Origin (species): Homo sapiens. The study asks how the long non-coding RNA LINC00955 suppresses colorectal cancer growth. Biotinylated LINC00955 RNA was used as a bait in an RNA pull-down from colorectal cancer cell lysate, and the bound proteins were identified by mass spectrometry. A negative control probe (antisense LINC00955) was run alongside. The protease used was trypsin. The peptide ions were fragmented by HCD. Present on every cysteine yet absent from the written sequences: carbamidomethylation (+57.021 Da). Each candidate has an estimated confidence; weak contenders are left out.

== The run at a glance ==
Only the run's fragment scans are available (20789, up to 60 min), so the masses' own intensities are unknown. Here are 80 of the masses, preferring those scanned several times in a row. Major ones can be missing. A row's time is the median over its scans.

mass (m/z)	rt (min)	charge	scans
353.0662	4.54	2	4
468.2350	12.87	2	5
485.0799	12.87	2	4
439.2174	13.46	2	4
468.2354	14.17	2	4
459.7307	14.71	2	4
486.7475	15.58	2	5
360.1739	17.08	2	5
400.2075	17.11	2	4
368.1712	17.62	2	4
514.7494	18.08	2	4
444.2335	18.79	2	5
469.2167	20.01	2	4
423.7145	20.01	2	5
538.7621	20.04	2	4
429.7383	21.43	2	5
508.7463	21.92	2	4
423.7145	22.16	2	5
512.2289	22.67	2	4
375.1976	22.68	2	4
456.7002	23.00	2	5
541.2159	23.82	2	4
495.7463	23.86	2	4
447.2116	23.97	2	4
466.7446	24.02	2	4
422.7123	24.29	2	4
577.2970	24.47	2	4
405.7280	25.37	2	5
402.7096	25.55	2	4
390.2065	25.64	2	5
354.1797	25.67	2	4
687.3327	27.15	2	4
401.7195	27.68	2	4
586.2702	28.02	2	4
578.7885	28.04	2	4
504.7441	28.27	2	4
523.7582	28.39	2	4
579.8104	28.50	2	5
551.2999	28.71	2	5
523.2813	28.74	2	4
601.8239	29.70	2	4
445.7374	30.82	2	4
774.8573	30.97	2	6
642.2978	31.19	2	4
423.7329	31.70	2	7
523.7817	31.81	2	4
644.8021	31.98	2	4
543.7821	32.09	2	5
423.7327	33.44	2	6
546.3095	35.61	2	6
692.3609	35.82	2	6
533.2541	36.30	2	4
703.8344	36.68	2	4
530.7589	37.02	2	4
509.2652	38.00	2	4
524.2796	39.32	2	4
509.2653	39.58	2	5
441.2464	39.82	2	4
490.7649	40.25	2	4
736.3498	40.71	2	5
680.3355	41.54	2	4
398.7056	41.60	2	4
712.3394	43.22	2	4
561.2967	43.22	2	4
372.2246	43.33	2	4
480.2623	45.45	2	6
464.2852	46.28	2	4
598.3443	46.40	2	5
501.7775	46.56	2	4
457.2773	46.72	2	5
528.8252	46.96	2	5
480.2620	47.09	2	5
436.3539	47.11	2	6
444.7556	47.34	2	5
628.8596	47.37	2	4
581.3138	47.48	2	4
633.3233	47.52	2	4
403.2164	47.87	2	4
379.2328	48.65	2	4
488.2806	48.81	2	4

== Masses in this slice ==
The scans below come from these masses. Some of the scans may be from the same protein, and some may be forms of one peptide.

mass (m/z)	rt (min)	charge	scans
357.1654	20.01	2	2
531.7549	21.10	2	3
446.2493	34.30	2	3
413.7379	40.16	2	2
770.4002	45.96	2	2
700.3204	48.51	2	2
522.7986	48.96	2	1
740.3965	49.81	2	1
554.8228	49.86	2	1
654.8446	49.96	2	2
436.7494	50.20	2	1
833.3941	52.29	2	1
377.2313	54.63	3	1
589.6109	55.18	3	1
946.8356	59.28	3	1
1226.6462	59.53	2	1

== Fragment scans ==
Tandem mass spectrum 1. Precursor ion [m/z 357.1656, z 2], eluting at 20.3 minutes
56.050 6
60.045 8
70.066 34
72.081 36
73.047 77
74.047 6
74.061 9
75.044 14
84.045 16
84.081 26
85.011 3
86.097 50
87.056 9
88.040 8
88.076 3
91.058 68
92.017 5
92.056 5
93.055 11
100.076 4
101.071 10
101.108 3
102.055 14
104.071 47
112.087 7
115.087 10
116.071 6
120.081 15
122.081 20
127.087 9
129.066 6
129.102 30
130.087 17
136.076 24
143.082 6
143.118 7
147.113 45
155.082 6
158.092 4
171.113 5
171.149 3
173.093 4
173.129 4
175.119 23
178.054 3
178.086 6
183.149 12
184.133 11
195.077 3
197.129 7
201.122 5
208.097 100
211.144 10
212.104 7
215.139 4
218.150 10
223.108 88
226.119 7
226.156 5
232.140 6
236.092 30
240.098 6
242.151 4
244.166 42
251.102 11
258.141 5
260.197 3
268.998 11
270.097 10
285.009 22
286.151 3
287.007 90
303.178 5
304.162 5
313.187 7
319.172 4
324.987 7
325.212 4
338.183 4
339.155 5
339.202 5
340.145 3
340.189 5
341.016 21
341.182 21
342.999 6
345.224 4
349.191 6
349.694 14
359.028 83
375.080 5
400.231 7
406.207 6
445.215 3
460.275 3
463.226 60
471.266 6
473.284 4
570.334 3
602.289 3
Fragment ions:
175.119	y1 +R
319.172	y3 +GS
406.207	y4 +S
463.226	y5 +G
251.102	b2 +SY
158.092	y1-NH3
445.215	y5-H2O
60.045	a1
223.108	a2
112.087	imm R-NH3
136.076	imm Y
Peptide matches:
  SYGSGSR (very likely, 90%)
Source protein: Cleavage and polyadenylation specificity factor subunit 6 (CPSF6, Q16630)

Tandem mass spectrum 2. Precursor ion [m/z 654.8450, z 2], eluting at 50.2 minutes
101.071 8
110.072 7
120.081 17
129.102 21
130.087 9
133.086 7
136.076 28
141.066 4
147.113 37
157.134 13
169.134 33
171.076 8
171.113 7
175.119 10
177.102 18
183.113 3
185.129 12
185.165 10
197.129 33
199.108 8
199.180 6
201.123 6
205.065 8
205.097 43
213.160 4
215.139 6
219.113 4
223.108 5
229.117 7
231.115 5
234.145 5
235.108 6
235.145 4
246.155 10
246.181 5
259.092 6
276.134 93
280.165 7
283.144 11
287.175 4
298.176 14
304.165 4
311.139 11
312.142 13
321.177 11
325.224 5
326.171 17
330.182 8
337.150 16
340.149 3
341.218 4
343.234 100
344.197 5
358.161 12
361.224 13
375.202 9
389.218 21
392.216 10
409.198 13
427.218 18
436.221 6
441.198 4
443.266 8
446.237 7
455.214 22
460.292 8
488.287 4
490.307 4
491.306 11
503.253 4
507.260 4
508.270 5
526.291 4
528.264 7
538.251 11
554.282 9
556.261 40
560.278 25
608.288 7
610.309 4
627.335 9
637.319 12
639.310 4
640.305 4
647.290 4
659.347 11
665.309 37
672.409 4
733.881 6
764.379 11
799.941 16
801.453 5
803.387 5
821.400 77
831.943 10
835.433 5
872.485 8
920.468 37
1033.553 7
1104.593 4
Fragment ions:
147.113	y1 +K
234.145	y2 +S
321.177	y3 +S
392.216	y4 +A
608.288	y6 +SE
665.309	y7 +G
764.379	y8 +V
821.400	y9 +G
920.468	y10 +V
1033.553	y11 +L
1104.593	y12 +A
205.097	b2 +GF
276.134	b3 +A
389.218	b4 +L
488.287	b5 +V
129.102	y1-H2O
130.087	y1-NH3
803.387	y9-H2O
508.270	y11-H2O++
177.102	a2
361.224	a4
460.292	a5
341.218	internal ALVG
120.081	imm F
Peptide matches:
  GFALVGVGSEASSK (near certain, 99%)
Source protein: Cleavage and polyadenylation specificity factor subunit 6 (CPSF6, Q16630)

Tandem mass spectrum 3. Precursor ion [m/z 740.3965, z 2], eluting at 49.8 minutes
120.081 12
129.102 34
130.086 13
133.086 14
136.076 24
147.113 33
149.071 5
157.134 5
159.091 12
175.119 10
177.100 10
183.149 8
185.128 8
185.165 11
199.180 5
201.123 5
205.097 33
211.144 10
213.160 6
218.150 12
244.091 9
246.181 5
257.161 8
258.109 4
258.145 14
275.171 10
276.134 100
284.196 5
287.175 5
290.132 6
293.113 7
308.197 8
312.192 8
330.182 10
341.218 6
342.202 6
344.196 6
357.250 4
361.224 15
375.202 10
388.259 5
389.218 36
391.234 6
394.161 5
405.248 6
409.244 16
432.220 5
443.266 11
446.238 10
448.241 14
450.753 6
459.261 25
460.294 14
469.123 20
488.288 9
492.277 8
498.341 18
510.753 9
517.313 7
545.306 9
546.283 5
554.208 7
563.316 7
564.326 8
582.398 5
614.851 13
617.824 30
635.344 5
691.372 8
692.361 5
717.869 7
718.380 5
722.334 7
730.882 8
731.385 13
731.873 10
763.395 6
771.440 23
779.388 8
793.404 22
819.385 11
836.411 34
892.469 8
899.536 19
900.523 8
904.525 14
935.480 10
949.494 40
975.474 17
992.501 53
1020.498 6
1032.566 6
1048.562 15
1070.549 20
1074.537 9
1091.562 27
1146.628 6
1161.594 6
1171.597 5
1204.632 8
Relative to scan 2, this peptide measures about 171.10 Da heavier. Recurring here: scan 2's b2, b3, b4, b5 and y1. Shifted by that mass: that scan's y2 to 405.248 (y3 here), y3 to 492.277 (y4 here), y4 to 563.316 (y5 here), y6 to 779.388 (y7 here), y7 to 836.411 (y8 here).
Fragment ions:
147.113	y1 +K
405.248	y3 +SK[Carbamyl]
492.277	y4 +S
563.316	y5 +A
692.361	y6 +E
779.388	y7 +S
836.411	y8 +G
935.480	y9 +V
992.501	y10 +G
1091.562	y11 +V
546.283	y11++
205.097	b2 +GF
276.134	b3 +A
389.218	b4 +L
488.288	b5 +V
545.306	b6 +G
129.102	y1-H2O
130.086	y1-NH3
819.385	y8-NH3
975.474	y10-NH3
1074.537	y11-NH3
177.100	a2
361.224	a4
460.294	a5
517.313	a6
731.385	precursor-H2O++
731.873	precursor-NH3++
284.196	internal ALV
341.218	internal ALVG
120.081	imm F
Peptide matches:
  GFALVGVGSEASSK[Carbamyl]K (very likely, 85%)
Source protein: Cleavage and polyadenylation specificity factor subunit 6 (CPSF6, Q16630)

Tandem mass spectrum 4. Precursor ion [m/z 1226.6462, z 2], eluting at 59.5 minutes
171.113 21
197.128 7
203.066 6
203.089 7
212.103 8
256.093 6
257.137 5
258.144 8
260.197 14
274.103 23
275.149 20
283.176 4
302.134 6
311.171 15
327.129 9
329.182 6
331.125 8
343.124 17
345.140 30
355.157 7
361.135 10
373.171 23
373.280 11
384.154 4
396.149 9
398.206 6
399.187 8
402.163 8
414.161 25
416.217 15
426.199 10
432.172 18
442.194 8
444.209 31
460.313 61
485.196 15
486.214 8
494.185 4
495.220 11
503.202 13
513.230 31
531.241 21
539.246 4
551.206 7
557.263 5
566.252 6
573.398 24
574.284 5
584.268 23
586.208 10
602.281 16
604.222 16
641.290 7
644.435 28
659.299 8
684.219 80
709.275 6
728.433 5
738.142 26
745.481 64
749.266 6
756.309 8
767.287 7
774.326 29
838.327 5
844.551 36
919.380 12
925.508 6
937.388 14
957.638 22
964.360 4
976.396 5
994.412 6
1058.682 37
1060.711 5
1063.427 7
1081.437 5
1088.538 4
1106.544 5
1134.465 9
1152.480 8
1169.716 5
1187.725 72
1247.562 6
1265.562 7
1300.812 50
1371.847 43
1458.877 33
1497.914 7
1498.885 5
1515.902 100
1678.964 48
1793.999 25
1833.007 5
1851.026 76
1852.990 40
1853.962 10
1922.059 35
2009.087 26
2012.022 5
Fragment ions:
260.197	y2 +IK
373.280	y3 +L
460.313	y4 +S
573.398	y5 +I
644.435	y6 +A
745.481	y7 +T
844.551	y8 +V
957.638	y9 +L
1058.682	y10 +T
1187.725	y11 +E
1300.812	y12 +I
1371.847	y13 +A
1458.877	y14 +S
1515.902	y15 +G
1678.964	y16 +Y
1793.999	y17 +D
1851.026	y18 +G
1922.059	y19 +A
2009.087	y20 +S
171.113	b2 +AV
258.144	b3 +S
373.171	b4 +D
444.209	b5 +A
531.241	b6 +S
602.281	b7 +A
659.299	b8 +G
774.326	b9 +D
937.388	b10 +Y
994.412	b11 +G
1081.437	b12 +S
1152.480	b13 +A
1265.562	b14 +I
1169.716	y11-H2O
1498.885	y15-NH3
1833.007	y18-H2O
355.157	b4-H2O
426.199	b5-H2O
513.230	b6-H2O
584.268	b7-H2O
641.290	b8-H2O
756.309	b9-H2O
919.380	b10-H2O
976.396	b11-H2O
1063.427	b12-H2O
1134.465	b13-H2O
1247.562	b14-H2O
416.217	a5
574.284	a7
203.066	internal SD
256.093	internal SDA-H2O
274.103	internal SDA
302.134	internal VSD
329.182	internal GSAI
331.125	internal SAGD
345.140	internal DASA
361.135	internal SDAS
Peptide matches:
  AVSDASAGDYGSAIETLVTAISLIK (near certain, 99%)
Source protein: Cleavage and polyadenylation specificity factor subunit 6 (CPSF6, Q16630)

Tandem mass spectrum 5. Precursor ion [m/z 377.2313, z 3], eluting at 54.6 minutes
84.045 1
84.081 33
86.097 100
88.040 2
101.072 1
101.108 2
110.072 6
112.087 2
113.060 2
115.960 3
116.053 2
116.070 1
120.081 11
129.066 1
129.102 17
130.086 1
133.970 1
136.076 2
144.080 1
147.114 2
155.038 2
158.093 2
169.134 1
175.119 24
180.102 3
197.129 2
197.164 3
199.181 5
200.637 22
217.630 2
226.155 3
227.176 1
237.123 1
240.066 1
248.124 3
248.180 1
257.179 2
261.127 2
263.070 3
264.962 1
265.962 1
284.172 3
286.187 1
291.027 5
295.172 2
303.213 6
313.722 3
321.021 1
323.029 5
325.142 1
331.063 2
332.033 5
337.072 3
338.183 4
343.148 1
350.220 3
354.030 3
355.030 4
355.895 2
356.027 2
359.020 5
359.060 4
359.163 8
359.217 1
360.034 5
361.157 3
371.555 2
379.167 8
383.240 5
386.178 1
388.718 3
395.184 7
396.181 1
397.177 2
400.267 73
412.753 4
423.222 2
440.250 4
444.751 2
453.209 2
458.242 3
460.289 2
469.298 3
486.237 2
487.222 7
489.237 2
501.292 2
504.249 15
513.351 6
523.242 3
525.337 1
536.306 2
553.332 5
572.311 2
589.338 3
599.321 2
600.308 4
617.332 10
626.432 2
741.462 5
Fragment ions:
175.119	y1 +R
303.213	y2 +K
400.267	y3 +P
200.637	y3++
513.351	y4 +L
257.179	y4++
626.432	y5 +L
313.722	y5++
741.462	y6 +D
444.751	y7++ +M[Oxidation]
501.292	y8++ +L
504.249	b4
617.332	b5 +L
158.093	y1-NH3
286.187	y2-NH3
383.240	y3-NH3
412.753	y7-CH4SO++
469.298	y8-CH4SO++
440.250	b4-CH4SO
486.237	b4-H2O
487.222	b4-NH3
553.332	b5-CH4SO
599.321	b5-H2O
600.308	b5-NH3
101.108	a1
589.338	a5
355.895	precursor-CH4SO+++
371.555	precursor-NH3+++
199.181	internal LL-CO
226.155	internal PK
227.176	internal LL
261.127	internal LM[Oxidation]
263.070	internal M[Oxidation]D
489.237	internal LM[Oxidation]DL
84.081	imm K-NH3
86.097	imm L/I
88.040	imm D
112.087	imm R-NH3
Peptide matches:
  KLM[Oxidation]DLLPKR (near certain, 99%)
Source protein: Cleavage and polyadenylation specificity factor subunit 6 (CPSF6, Q16630)

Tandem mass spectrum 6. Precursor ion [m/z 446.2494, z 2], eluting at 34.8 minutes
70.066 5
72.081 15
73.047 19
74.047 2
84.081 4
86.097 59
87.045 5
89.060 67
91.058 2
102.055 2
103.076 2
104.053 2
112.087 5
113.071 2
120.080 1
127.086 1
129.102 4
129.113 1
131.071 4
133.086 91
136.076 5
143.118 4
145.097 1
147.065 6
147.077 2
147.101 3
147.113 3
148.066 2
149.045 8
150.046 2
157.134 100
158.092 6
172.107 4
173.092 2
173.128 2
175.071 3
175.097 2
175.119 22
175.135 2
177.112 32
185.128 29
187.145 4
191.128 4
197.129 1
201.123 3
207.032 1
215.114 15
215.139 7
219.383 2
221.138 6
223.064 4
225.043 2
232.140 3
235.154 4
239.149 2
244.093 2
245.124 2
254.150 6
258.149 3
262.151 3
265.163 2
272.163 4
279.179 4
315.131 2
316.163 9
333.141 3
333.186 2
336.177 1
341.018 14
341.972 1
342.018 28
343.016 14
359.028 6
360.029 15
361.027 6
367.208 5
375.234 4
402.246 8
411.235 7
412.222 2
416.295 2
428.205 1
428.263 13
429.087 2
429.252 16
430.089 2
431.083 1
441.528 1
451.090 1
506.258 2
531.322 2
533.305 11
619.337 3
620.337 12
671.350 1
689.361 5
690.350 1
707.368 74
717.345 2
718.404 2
Fragment ions:
175.119	y1 +R
262.151	y2 +S
375.234	y3 +I
533.305	y5 +SA
620.337	y6 +S
707.368	y7 +S
185.128	b2 +AI
272.163	b3 +S
158.092	y1-NH3
245.124	y2-NH3
428.263	y4-H2O
258.149	y5-H2O++
689.361	y7-H2O
254.150	b3-H2O
157.134	a2
147.077	internal SS-CO
173.128	internal IS-CO
175.071	internal SS
201.123	internal IS
333.141	internal SSSA
86.097	imm L/I
112.087	imm R-NH3
129.113	imm R
Peptide matches:
  AISSSAISR (near certain, 99%)
Source protein: Cleavage and polyadenylation specificity factor subunit 6 (CPSF6, Q16630)

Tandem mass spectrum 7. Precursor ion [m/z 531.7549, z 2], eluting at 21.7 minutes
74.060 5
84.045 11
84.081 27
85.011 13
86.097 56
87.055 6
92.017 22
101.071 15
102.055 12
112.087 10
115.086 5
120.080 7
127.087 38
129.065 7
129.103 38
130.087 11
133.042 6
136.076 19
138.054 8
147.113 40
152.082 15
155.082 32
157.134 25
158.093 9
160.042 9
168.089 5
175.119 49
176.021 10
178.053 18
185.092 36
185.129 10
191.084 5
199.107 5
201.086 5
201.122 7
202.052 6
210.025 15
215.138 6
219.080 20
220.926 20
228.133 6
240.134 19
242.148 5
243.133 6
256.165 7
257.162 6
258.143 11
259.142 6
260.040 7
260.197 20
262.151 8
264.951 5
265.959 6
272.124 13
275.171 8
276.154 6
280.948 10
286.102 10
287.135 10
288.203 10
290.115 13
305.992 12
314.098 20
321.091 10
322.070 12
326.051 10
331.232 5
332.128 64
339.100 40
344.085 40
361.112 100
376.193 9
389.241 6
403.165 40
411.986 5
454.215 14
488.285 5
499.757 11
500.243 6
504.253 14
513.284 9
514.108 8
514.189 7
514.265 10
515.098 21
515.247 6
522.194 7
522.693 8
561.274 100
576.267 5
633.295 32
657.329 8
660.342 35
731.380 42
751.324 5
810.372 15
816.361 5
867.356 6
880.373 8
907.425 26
Fragment ions:
175.119	y1 +R
262.151	y2 +S
376.193	y4 +GG
504.253	y6 +GA
561.274	y7 +G
660.342	y8 +V
731.380	y9 +A
185.092	b2 +[Acetyl]-AA
332.128	b3 +M[Oxidation]
403.165	b4 +A
158.093	y1-NH3
499.757	precursor-CH4SO++
228.133	internal AVG
290.115	internal AM[Oxidation]A
112.087	imm R-NH3
Peptide matches:
  [Acetyl]-AAM[Oxidation]AVGGAGGSR (near certain, 99%)
Source protein: Protein arginine N-methyltransferase 5 (PRMT5, O14744)

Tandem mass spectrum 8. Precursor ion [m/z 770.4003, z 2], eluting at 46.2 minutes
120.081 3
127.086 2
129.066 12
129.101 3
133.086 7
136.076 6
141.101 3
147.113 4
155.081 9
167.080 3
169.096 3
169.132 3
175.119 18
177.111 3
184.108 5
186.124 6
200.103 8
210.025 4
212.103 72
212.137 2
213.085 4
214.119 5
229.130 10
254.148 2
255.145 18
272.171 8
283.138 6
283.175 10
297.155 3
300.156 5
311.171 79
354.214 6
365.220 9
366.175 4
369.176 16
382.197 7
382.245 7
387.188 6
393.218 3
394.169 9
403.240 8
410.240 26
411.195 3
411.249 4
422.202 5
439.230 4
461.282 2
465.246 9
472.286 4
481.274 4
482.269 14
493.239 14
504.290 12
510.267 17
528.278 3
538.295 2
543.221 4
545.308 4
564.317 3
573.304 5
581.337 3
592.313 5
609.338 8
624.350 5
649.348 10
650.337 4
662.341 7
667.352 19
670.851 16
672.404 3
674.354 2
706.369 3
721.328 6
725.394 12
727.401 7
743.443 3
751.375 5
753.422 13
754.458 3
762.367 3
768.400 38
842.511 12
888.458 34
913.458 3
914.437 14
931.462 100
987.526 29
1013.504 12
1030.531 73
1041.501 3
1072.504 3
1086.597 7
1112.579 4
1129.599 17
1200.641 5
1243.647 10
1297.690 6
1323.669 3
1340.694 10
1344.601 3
Fragment ions:
175.119	y1 +R
403.240	y3 +GK[Carbamyl]
504.290	y4 +T
667.352	y5 +Y
768.400	y6 +T
931.462	y7 +Y
1030.531	y8 +V
1129.599	y9 +V
1243.647	y10 +N
1340.694	y11 +P
670.851	y11++
706.369	y12++ +A
129.066	b2 +GA
200.103	b3 +A
297.155	b4 +P
411.195	b5 +N
510.267	b6 +V
609.338	b7 +V
649.348	y5-H2O
751.375	y6-NH3
913.458	y7-H2O
914.437	y7-NH3
1013.504	y8-NH3
1112.579	y9-NH3
1323.669	y11-NH3
662.341	y11-NH3++
394.169	b5-NH3
493.239	b6-NH3
592.313	b7-NH3
482.269	a6
581.337	a7
141.101	internal AP-CO
169.096	internal AP
184.108	internal PN-CO
186.124	internal NV-CO
212.103	internal PN
214.119	internal NV
229.130	internal GK[Carbamyl]
283.138	internal APN
311.171	internal PNV
410.240	internal PNVV
573.304	internal PNVVY
674.354	internal PNVVYT
136.076	imm Y
Peptide matches:
  GAAPNVVYTYTGK[Carbamyl]R (very likely, 90%)
Source protein: Cleavage and polyadenylation specificity factor subunit 6 (CPSF6, Q16630)

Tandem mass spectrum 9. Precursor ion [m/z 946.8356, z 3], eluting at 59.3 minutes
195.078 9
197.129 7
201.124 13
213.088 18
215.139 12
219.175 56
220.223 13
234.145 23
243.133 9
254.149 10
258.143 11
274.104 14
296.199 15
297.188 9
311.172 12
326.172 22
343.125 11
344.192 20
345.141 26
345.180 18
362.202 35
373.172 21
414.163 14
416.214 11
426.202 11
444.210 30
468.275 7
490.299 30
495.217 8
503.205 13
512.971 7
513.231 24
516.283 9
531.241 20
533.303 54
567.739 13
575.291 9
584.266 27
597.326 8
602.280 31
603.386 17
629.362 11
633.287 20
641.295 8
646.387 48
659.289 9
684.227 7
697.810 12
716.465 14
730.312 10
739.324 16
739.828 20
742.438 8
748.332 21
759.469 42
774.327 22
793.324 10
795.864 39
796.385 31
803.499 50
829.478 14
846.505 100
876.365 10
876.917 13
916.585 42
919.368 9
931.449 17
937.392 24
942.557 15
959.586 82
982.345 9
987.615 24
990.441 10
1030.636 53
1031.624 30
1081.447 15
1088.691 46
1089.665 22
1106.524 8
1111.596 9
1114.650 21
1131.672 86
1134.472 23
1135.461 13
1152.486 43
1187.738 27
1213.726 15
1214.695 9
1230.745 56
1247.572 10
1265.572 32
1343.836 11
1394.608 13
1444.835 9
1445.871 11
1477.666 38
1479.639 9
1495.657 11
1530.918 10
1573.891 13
Compared with scan 4, the neutral mass is about 386.21 Da heavier. Shared peaks include scan 4's b5, b6, b7, b9, b10, b12, b13 and b14. Shifted by that mass: that scan's y3 to 759.469 (y6 here), y4 to 846.505 (y7 here), y5 to 959.586 (y8 here), y6 to 1030.636 (y9 here), y7 to 1131.672 (y10 here).
Fragment ions:
234.145	y2 +SK
362.202	y3 +Q
533.303	y4 +K[Carbamyl]
646.387	y5 +I
759.469	y6 +L
846.505	y7 +S
959.586	y8 +I
1030.636	y9 +A
1131.672	y10 +T
1230.745	y11 +V
1343.836	y12 +L
258.143	b3 +AVS
373.172	b4 +D
444.210	b5 +A
531.241	b6 +S
602.280	b7 +A
774.327	b9 +GD
937.392	b10 +Y
1081.447	b12 +GS
1152.486	b13 +A
1265.572	b14 +I
1394.608	b15 +E
1495.657	b16 +T
344.192	y3-H2O
345.180	y3-NH3
516.283	y4-NH3
629.362	y5-NH3
742.438	y6-NH3
829.478	y7-NH3
942.557	y8-NH3
1114.650	y10-NH3
1213.726	y11-NH3
426.202	b5-H2O
513.231	b6-H2O
584.266	b7-H2O
641.295	b8-H2O
919.368	b10-H2O
1134.472	b13-H2O
1247.572	b14-H2O
1477.666	b16-H2O
416.214	a5
197.129	internal TL-H2O
201.124	internal VT
215.139	internal TL
243.133	internal IE
274.104	internal SDA
345.141	internal DASA
Peptide matches:
  AVSDASAGDYGSAIETLVTAISLIK[Carbamyl]QSK (very likely, 90%)
Source protein: Cleavage and polyadenylation specificity factor subunit 6 (CPSF6, Q16630)

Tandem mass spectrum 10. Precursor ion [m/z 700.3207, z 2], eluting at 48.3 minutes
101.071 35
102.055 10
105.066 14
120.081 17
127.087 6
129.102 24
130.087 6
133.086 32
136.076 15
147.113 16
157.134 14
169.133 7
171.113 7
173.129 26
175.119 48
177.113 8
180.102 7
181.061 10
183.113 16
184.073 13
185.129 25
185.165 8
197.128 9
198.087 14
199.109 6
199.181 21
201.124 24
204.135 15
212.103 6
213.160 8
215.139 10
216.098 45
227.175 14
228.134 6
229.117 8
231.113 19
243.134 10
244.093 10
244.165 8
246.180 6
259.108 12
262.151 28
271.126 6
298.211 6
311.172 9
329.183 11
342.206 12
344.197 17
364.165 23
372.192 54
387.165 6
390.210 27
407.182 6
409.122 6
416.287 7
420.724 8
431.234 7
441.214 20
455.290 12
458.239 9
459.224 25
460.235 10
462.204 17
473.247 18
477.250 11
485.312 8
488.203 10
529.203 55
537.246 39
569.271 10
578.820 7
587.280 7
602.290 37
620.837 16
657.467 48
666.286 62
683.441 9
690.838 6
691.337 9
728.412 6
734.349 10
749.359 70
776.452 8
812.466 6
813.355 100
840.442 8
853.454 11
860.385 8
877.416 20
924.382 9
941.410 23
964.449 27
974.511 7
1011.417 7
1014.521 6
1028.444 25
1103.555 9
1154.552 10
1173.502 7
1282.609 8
Fragment ions:
175.119	y1 +R
262.151	y2 +S
390.210	y3 +Q
537.246	y4 +M[Oxidation]
666.286	y5 +E
813.355	y6 +F
407.182	y6++
941.410	y7 +Q
1028.444	y8 +S
259.108	b2 +[Gln->pyro-Glu]-QF
372.192	b3 +L
459.224	b4 +S
587.280	b5 +Q
734.349	b6 +F
473.247	y4-CH4SO
602.290	y5-CH4SO
749.359	y6-CH4SO
877.416	y7-CH4SO
924.382	y7-NH3
462.204	y7-H2O++
964.449	y8-CH4SO
1011.417	y8-NH3
441.214	b4-H2O
569.271	b5-H2O
231.113	a2
344.197	a3
311.172	internal LSQ-H2O
329.183	internal LSQ
101.071	imm Q
102.055	imm E
120.081	imm F
Peptide matches:
  [Gln->pyro-Glu]-QFLSQFEM[Oxidation]QSR (near certain, 99%)
Source protein: Cleavage and polyadenylation specificity factor subunit 6 (CPSF6, Q16630)

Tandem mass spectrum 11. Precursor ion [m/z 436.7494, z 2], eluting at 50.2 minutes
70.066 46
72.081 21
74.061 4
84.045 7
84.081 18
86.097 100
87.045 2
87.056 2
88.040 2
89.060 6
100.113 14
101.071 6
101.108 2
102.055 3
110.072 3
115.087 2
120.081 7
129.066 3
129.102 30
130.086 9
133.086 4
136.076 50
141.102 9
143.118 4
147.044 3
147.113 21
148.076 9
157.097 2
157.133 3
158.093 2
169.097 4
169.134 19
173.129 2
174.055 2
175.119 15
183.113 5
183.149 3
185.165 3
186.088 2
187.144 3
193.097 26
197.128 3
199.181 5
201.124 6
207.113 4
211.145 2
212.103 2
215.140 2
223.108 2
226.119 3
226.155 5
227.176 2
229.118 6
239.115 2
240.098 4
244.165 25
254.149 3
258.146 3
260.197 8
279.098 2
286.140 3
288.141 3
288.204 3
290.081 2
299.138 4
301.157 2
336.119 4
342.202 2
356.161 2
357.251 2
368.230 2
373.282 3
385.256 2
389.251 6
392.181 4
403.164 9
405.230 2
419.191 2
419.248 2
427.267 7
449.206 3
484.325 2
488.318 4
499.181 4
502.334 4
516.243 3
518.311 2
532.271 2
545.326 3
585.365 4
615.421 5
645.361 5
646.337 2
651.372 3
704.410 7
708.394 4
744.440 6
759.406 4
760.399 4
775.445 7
Fragment ions:
147.113	y1 +K
244.165	y2 +P
357.251	y3 +L
585.365	y5 +DL
157.097	b1 +[Carbamyl]-L
288.141	b2 +M
403.164	b3 +D
516.243	b4 +L
130.086	y1-NH3
226.155	y2-H2O
129.102	a1
342.202	internal DLL
70.066	imm P
84.081	imm K-NH3
86.097	imm L/I
88.040	imm D
101.108	imm K
Peptide matches:
  [Carbamyl]-LMDLLPK (likely, 70%)
Source protein: Cleavage and polyadenylation specificity factor subunit 6 (CPSF6, Q16630) (or a close relative), if the peptide is right

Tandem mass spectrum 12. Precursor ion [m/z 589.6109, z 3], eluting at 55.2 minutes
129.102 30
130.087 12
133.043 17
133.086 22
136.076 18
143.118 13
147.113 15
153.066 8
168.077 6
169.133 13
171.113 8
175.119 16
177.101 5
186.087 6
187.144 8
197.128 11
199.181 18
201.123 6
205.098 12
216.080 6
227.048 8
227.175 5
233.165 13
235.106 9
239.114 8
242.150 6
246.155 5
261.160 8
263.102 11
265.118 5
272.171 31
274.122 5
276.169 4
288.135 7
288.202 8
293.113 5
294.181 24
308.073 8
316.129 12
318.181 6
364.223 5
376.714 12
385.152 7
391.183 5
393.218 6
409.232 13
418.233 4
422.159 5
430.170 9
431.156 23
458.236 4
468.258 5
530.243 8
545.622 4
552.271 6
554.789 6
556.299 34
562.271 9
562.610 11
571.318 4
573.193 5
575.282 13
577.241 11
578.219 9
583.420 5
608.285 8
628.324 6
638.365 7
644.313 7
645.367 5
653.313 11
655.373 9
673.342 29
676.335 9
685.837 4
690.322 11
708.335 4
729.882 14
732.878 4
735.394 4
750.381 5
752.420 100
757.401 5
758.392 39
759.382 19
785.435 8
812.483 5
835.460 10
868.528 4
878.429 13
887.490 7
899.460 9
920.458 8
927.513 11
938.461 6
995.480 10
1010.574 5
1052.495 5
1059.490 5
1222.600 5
Fragment ions:
175.119	y1 +R
272.171	y2 +P
409.232	y3 +H
556.299	y4 +F
655.373	y5 +V
752.420	y6 +P
376.714	y6++
899.460	y7 +M[Oxidation]
1059.490	y8 +C
530.243	y8++
186.087	b2 +QG
708.335	b6
735.394	y6-NH3
835.460	y7-CH4SO
168.077	b2-H2O
316.129	b3-NH3
430.170	b4-H2O
431.156	b4-NH3
577.241	b5-H2O
578.219	b5-NH3
690.322	b6-H2O
133.043	imm C(cam)
Peptide matches:
  QGFDFLCM[Oxidation]PVFHPR (near certain, 99%)
Source protein: Protein arginine N-methyltransferase 5 (PRMT5, O14744)

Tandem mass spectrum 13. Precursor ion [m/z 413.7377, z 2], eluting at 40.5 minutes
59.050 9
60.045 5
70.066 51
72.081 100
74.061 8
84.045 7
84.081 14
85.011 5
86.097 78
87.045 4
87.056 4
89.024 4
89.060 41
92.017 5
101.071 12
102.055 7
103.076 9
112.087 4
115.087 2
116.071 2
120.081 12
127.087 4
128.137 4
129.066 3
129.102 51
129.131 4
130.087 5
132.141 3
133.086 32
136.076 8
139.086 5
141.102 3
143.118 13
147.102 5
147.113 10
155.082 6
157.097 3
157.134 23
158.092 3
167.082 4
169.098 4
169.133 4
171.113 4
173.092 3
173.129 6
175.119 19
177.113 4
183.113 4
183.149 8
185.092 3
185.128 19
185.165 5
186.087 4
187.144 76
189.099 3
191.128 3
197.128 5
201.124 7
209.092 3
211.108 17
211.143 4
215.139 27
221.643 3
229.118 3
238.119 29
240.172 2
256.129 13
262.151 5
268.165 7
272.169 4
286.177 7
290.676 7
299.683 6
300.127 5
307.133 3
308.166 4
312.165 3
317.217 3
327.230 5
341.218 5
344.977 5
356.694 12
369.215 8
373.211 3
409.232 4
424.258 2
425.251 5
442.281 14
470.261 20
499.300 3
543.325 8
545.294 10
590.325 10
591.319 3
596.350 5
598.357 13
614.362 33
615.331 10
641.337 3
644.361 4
Fragment ions: none made
Peptide matches: unassigned

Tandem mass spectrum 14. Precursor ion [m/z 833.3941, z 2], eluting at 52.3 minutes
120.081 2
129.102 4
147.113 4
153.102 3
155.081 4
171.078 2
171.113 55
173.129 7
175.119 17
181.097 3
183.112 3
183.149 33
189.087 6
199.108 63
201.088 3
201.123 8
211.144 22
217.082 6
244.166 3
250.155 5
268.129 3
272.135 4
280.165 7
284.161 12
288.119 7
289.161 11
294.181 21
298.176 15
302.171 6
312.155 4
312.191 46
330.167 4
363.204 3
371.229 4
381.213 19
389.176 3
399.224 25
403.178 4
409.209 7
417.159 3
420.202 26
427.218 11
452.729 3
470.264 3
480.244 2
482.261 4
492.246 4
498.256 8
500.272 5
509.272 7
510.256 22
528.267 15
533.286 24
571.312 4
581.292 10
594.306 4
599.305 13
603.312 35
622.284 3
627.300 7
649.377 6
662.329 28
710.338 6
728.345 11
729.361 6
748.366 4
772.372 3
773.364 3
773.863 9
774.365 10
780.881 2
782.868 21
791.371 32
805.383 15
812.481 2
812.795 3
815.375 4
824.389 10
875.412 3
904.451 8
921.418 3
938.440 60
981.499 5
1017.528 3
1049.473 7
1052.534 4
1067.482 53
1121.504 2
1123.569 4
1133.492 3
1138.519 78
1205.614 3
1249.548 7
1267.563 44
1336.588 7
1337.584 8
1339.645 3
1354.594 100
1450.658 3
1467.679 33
Fragment ions:
175.119	y1 +R
289.161	y2 +N
420.202	y3 +M
533.286	y4 +I
662.329	y5 +E
791.371	y6 +E
938.440	y7 +F
1067.482	y8 +E
1138.519	y9 +A
1267.563	y10 +E
1354.594	y11 +S
1467.679	y12 +L
782.868	y13++ +P
199.108	b2 +TP
312.191	b3 +L
399.224	b4 +S
528.267	b5 +E
599.305	b6 +A
728.345	b7 +E
875.412	b8 +F
1133.492	b10 +EE
272.135	y2-NH3
403.178	y3-NH3
773.364	y6-H2O
921.418	y7-NH3
1049.473	y8-H2O
1249.548	y10-H2O
1336.588	y11-H2O
1450.658	y12-NH3
773.863	y13-H2O++
181.097	b2-H2O
294.181	b3-H2O
381.213	b4-H2O
510.256	b5-H2O
581.292	b6-H2O
710.338	b7-H2O
171.113	a2
371.229	a4
500.272	a5
571.312	a6
824.389	precursor-H2O++
173.129	internal LS-CO
183.112	internal LS-H2O
183.149	internal PL-CO
189.087	internal SE-CO
201.088	internal EA
201.123	internal LS
211.144	internal PL
217.082	internal SE
280.165	internal PLS-H2O
288.119	internal SEA
298.176	internal PLS
312.155	internal LSE-H2O
330.167	internal LSE
417.159	internal SEAE
427.218	internal PLSE
498.256	internal PLSEA
627.300	internal PLSEAE
120.081	imm F
774.365	y13-H2O++ isotope
1337.584	y11-H2O isotope
Peptide matches:
  TPLSEAEFEEIMNR (near certain, 99%)
Source protein: Cleavage and polyadenylation specificity factor subunit 6 (CPSF6, Q16630)

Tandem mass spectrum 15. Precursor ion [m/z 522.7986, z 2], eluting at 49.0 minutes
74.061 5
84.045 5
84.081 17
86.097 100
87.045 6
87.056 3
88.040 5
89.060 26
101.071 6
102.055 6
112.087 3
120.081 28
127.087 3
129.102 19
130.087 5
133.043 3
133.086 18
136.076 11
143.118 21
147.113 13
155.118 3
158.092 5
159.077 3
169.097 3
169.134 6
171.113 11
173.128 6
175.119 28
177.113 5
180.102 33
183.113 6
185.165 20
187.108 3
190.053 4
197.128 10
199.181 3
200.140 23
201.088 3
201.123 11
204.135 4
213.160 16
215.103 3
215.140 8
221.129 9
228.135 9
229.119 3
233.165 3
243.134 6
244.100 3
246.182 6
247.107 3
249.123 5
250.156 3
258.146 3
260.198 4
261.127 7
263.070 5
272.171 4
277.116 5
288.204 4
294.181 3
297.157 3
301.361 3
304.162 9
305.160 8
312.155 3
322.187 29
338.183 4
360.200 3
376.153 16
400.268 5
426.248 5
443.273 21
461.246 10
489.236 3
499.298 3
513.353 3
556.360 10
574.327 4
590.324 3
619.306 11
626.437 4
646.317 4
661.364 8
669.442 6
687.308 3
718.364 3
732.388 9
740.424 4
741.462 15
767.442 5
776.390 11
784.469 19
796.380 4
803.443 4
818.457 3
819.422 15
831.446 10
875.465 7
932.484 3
Fragment ions:
175.119	y1 +R
443.273	y3 +PK[Carbamyl]
556.360	y4 +L
669.442	y5 +L
784.469	y6 +D
261.127	b2 +LM[Oxidation]
376.153	b3 +D
489.236	b4 +L
158.092	y1-NH3
426.248	y3-NH3
767.442	y6-NH3
197.128	b2-CH4SO
312.155	b3-CH4SO
461.246	a4
86.097	imm L/I
88.040	imm D
112.087	imm R-NH3
Peptide matches:
  LM[Oxidation]DLLPK[Carbamyl]R (very likely, 90%)
Source protein: Cleavage and polyadenylation specificity factor subunit 6 (CPSF6, Q16630)

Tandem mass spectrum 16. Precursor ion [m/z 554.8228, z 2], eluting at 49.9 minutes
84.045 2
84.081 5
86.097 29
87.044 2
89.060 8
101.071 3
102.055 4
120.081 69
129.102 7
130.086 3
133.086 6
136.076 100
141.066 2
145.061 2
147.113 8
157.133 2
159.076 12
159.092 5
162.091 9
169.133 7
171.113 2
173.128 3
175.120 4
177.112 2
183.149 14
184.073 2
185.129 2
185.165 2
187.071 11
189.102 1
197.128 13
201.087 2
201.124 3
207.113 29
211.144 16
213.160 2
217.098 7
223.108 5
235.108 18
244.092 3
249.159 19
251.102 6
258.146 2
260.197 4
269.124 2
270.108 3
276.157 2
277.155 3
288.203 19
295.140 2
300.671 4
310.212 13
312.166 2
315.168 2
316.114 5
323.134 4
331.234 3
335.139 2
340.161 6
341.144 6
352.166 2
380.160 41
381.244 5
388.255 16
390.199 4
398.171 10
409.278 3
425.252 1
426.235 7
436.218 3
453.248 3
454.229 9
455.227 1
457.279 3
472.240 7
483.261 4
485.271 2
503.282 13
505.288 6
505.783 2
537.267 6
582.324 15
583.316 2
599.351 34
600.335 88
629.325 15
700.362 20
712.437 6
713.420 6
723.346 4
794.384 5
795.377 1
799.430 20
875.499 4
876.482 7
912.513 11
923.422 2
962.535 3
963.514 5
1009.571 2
Fragment ions:
175.120	y1 +R
288.203	y2 +L
629.325	y5 +PED
315.168	y5++
700.362	y6 +A
799.430	y7 +V
912.513	y8 +L
1009.571	y9 +P
505.288	y9++
197.128	b2 +VP
310.212	b3 +L
409.278	b4 +V
169.133	a2
84.045	imm E-H2O
86.097	imm L/I
102.055	imm E
Peptide matches:
  VPLVAPEDLR (near certain, 99%)
Source protein: Protein arginine N-methyltransferase 5 (PRMT5, O14744)

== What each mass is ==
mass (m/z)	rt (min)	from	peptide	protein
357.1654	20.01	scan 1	SYGSGSR	CPSF6
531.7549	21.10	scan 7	[Acetyl]-AAM[Oxidation]AVGGAGGSR	PRMT5
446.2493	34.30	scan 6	AISSSAISR	CPSF6
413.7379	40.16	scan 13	unassigned	-
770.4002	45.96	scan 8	GAAPNVVYTYTGK[Carbamyl]R	CPSF6
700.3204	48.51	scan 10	[Gln->pyro-Glu]-QFLSQFEM[Oxidation]QSR	CPSF6
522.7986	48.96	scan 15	LM[Oxidation]DLLPK[Carbamyl]R	CPSF6
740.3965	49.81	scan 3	GFALVGVGSEASSK[Carbamyl]K	CPSF6
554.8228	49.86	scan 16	VPLVAPEDLR	PRMT5
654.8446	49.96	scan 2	GFALVGVGSEASSK	CPSF6
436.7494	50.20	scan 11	[Carbamyl]-LMDLLPK (uncertain)	CPSF6 (or a close relative), if the peptide is right
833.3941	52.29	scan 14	TPLSEAEFEEIMNR	CPSF6
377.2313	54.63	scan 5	KLM[Oxidation]DLLPKR	CPSF6
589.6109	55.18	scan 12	QGFDFLCM[Oxidation]PVFHPR	PRMT5
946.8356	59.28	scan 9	AVSDASAGDYGSAIETLVTAISLIK[Carbamyl]QSK	CPSF6
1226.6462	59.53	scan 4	AVSDASAGDYGSAIETLVTAISLIK	CPSF6

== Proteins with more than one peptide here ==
- Scans 1, 2, 3, 4, 5, 6, 8, 9, 10, 14 and 15: 11 peptides of Cleavage and polyadenylation specificity factor subunit 6 (CPSF6, Q16630). These scans cover residues 67-80, 125-147, 162-172, 407-420, 423-459 and 484-490 of its 551 residues. Scan 11 may belong here too.
- Scans 7, 12 and 16: 3 peptides of Protein arginine N-methyltransferase 5 (PRMT5, O14744). These scans cover residues 2-13, 36-49 and 155-164 of its 637 residues.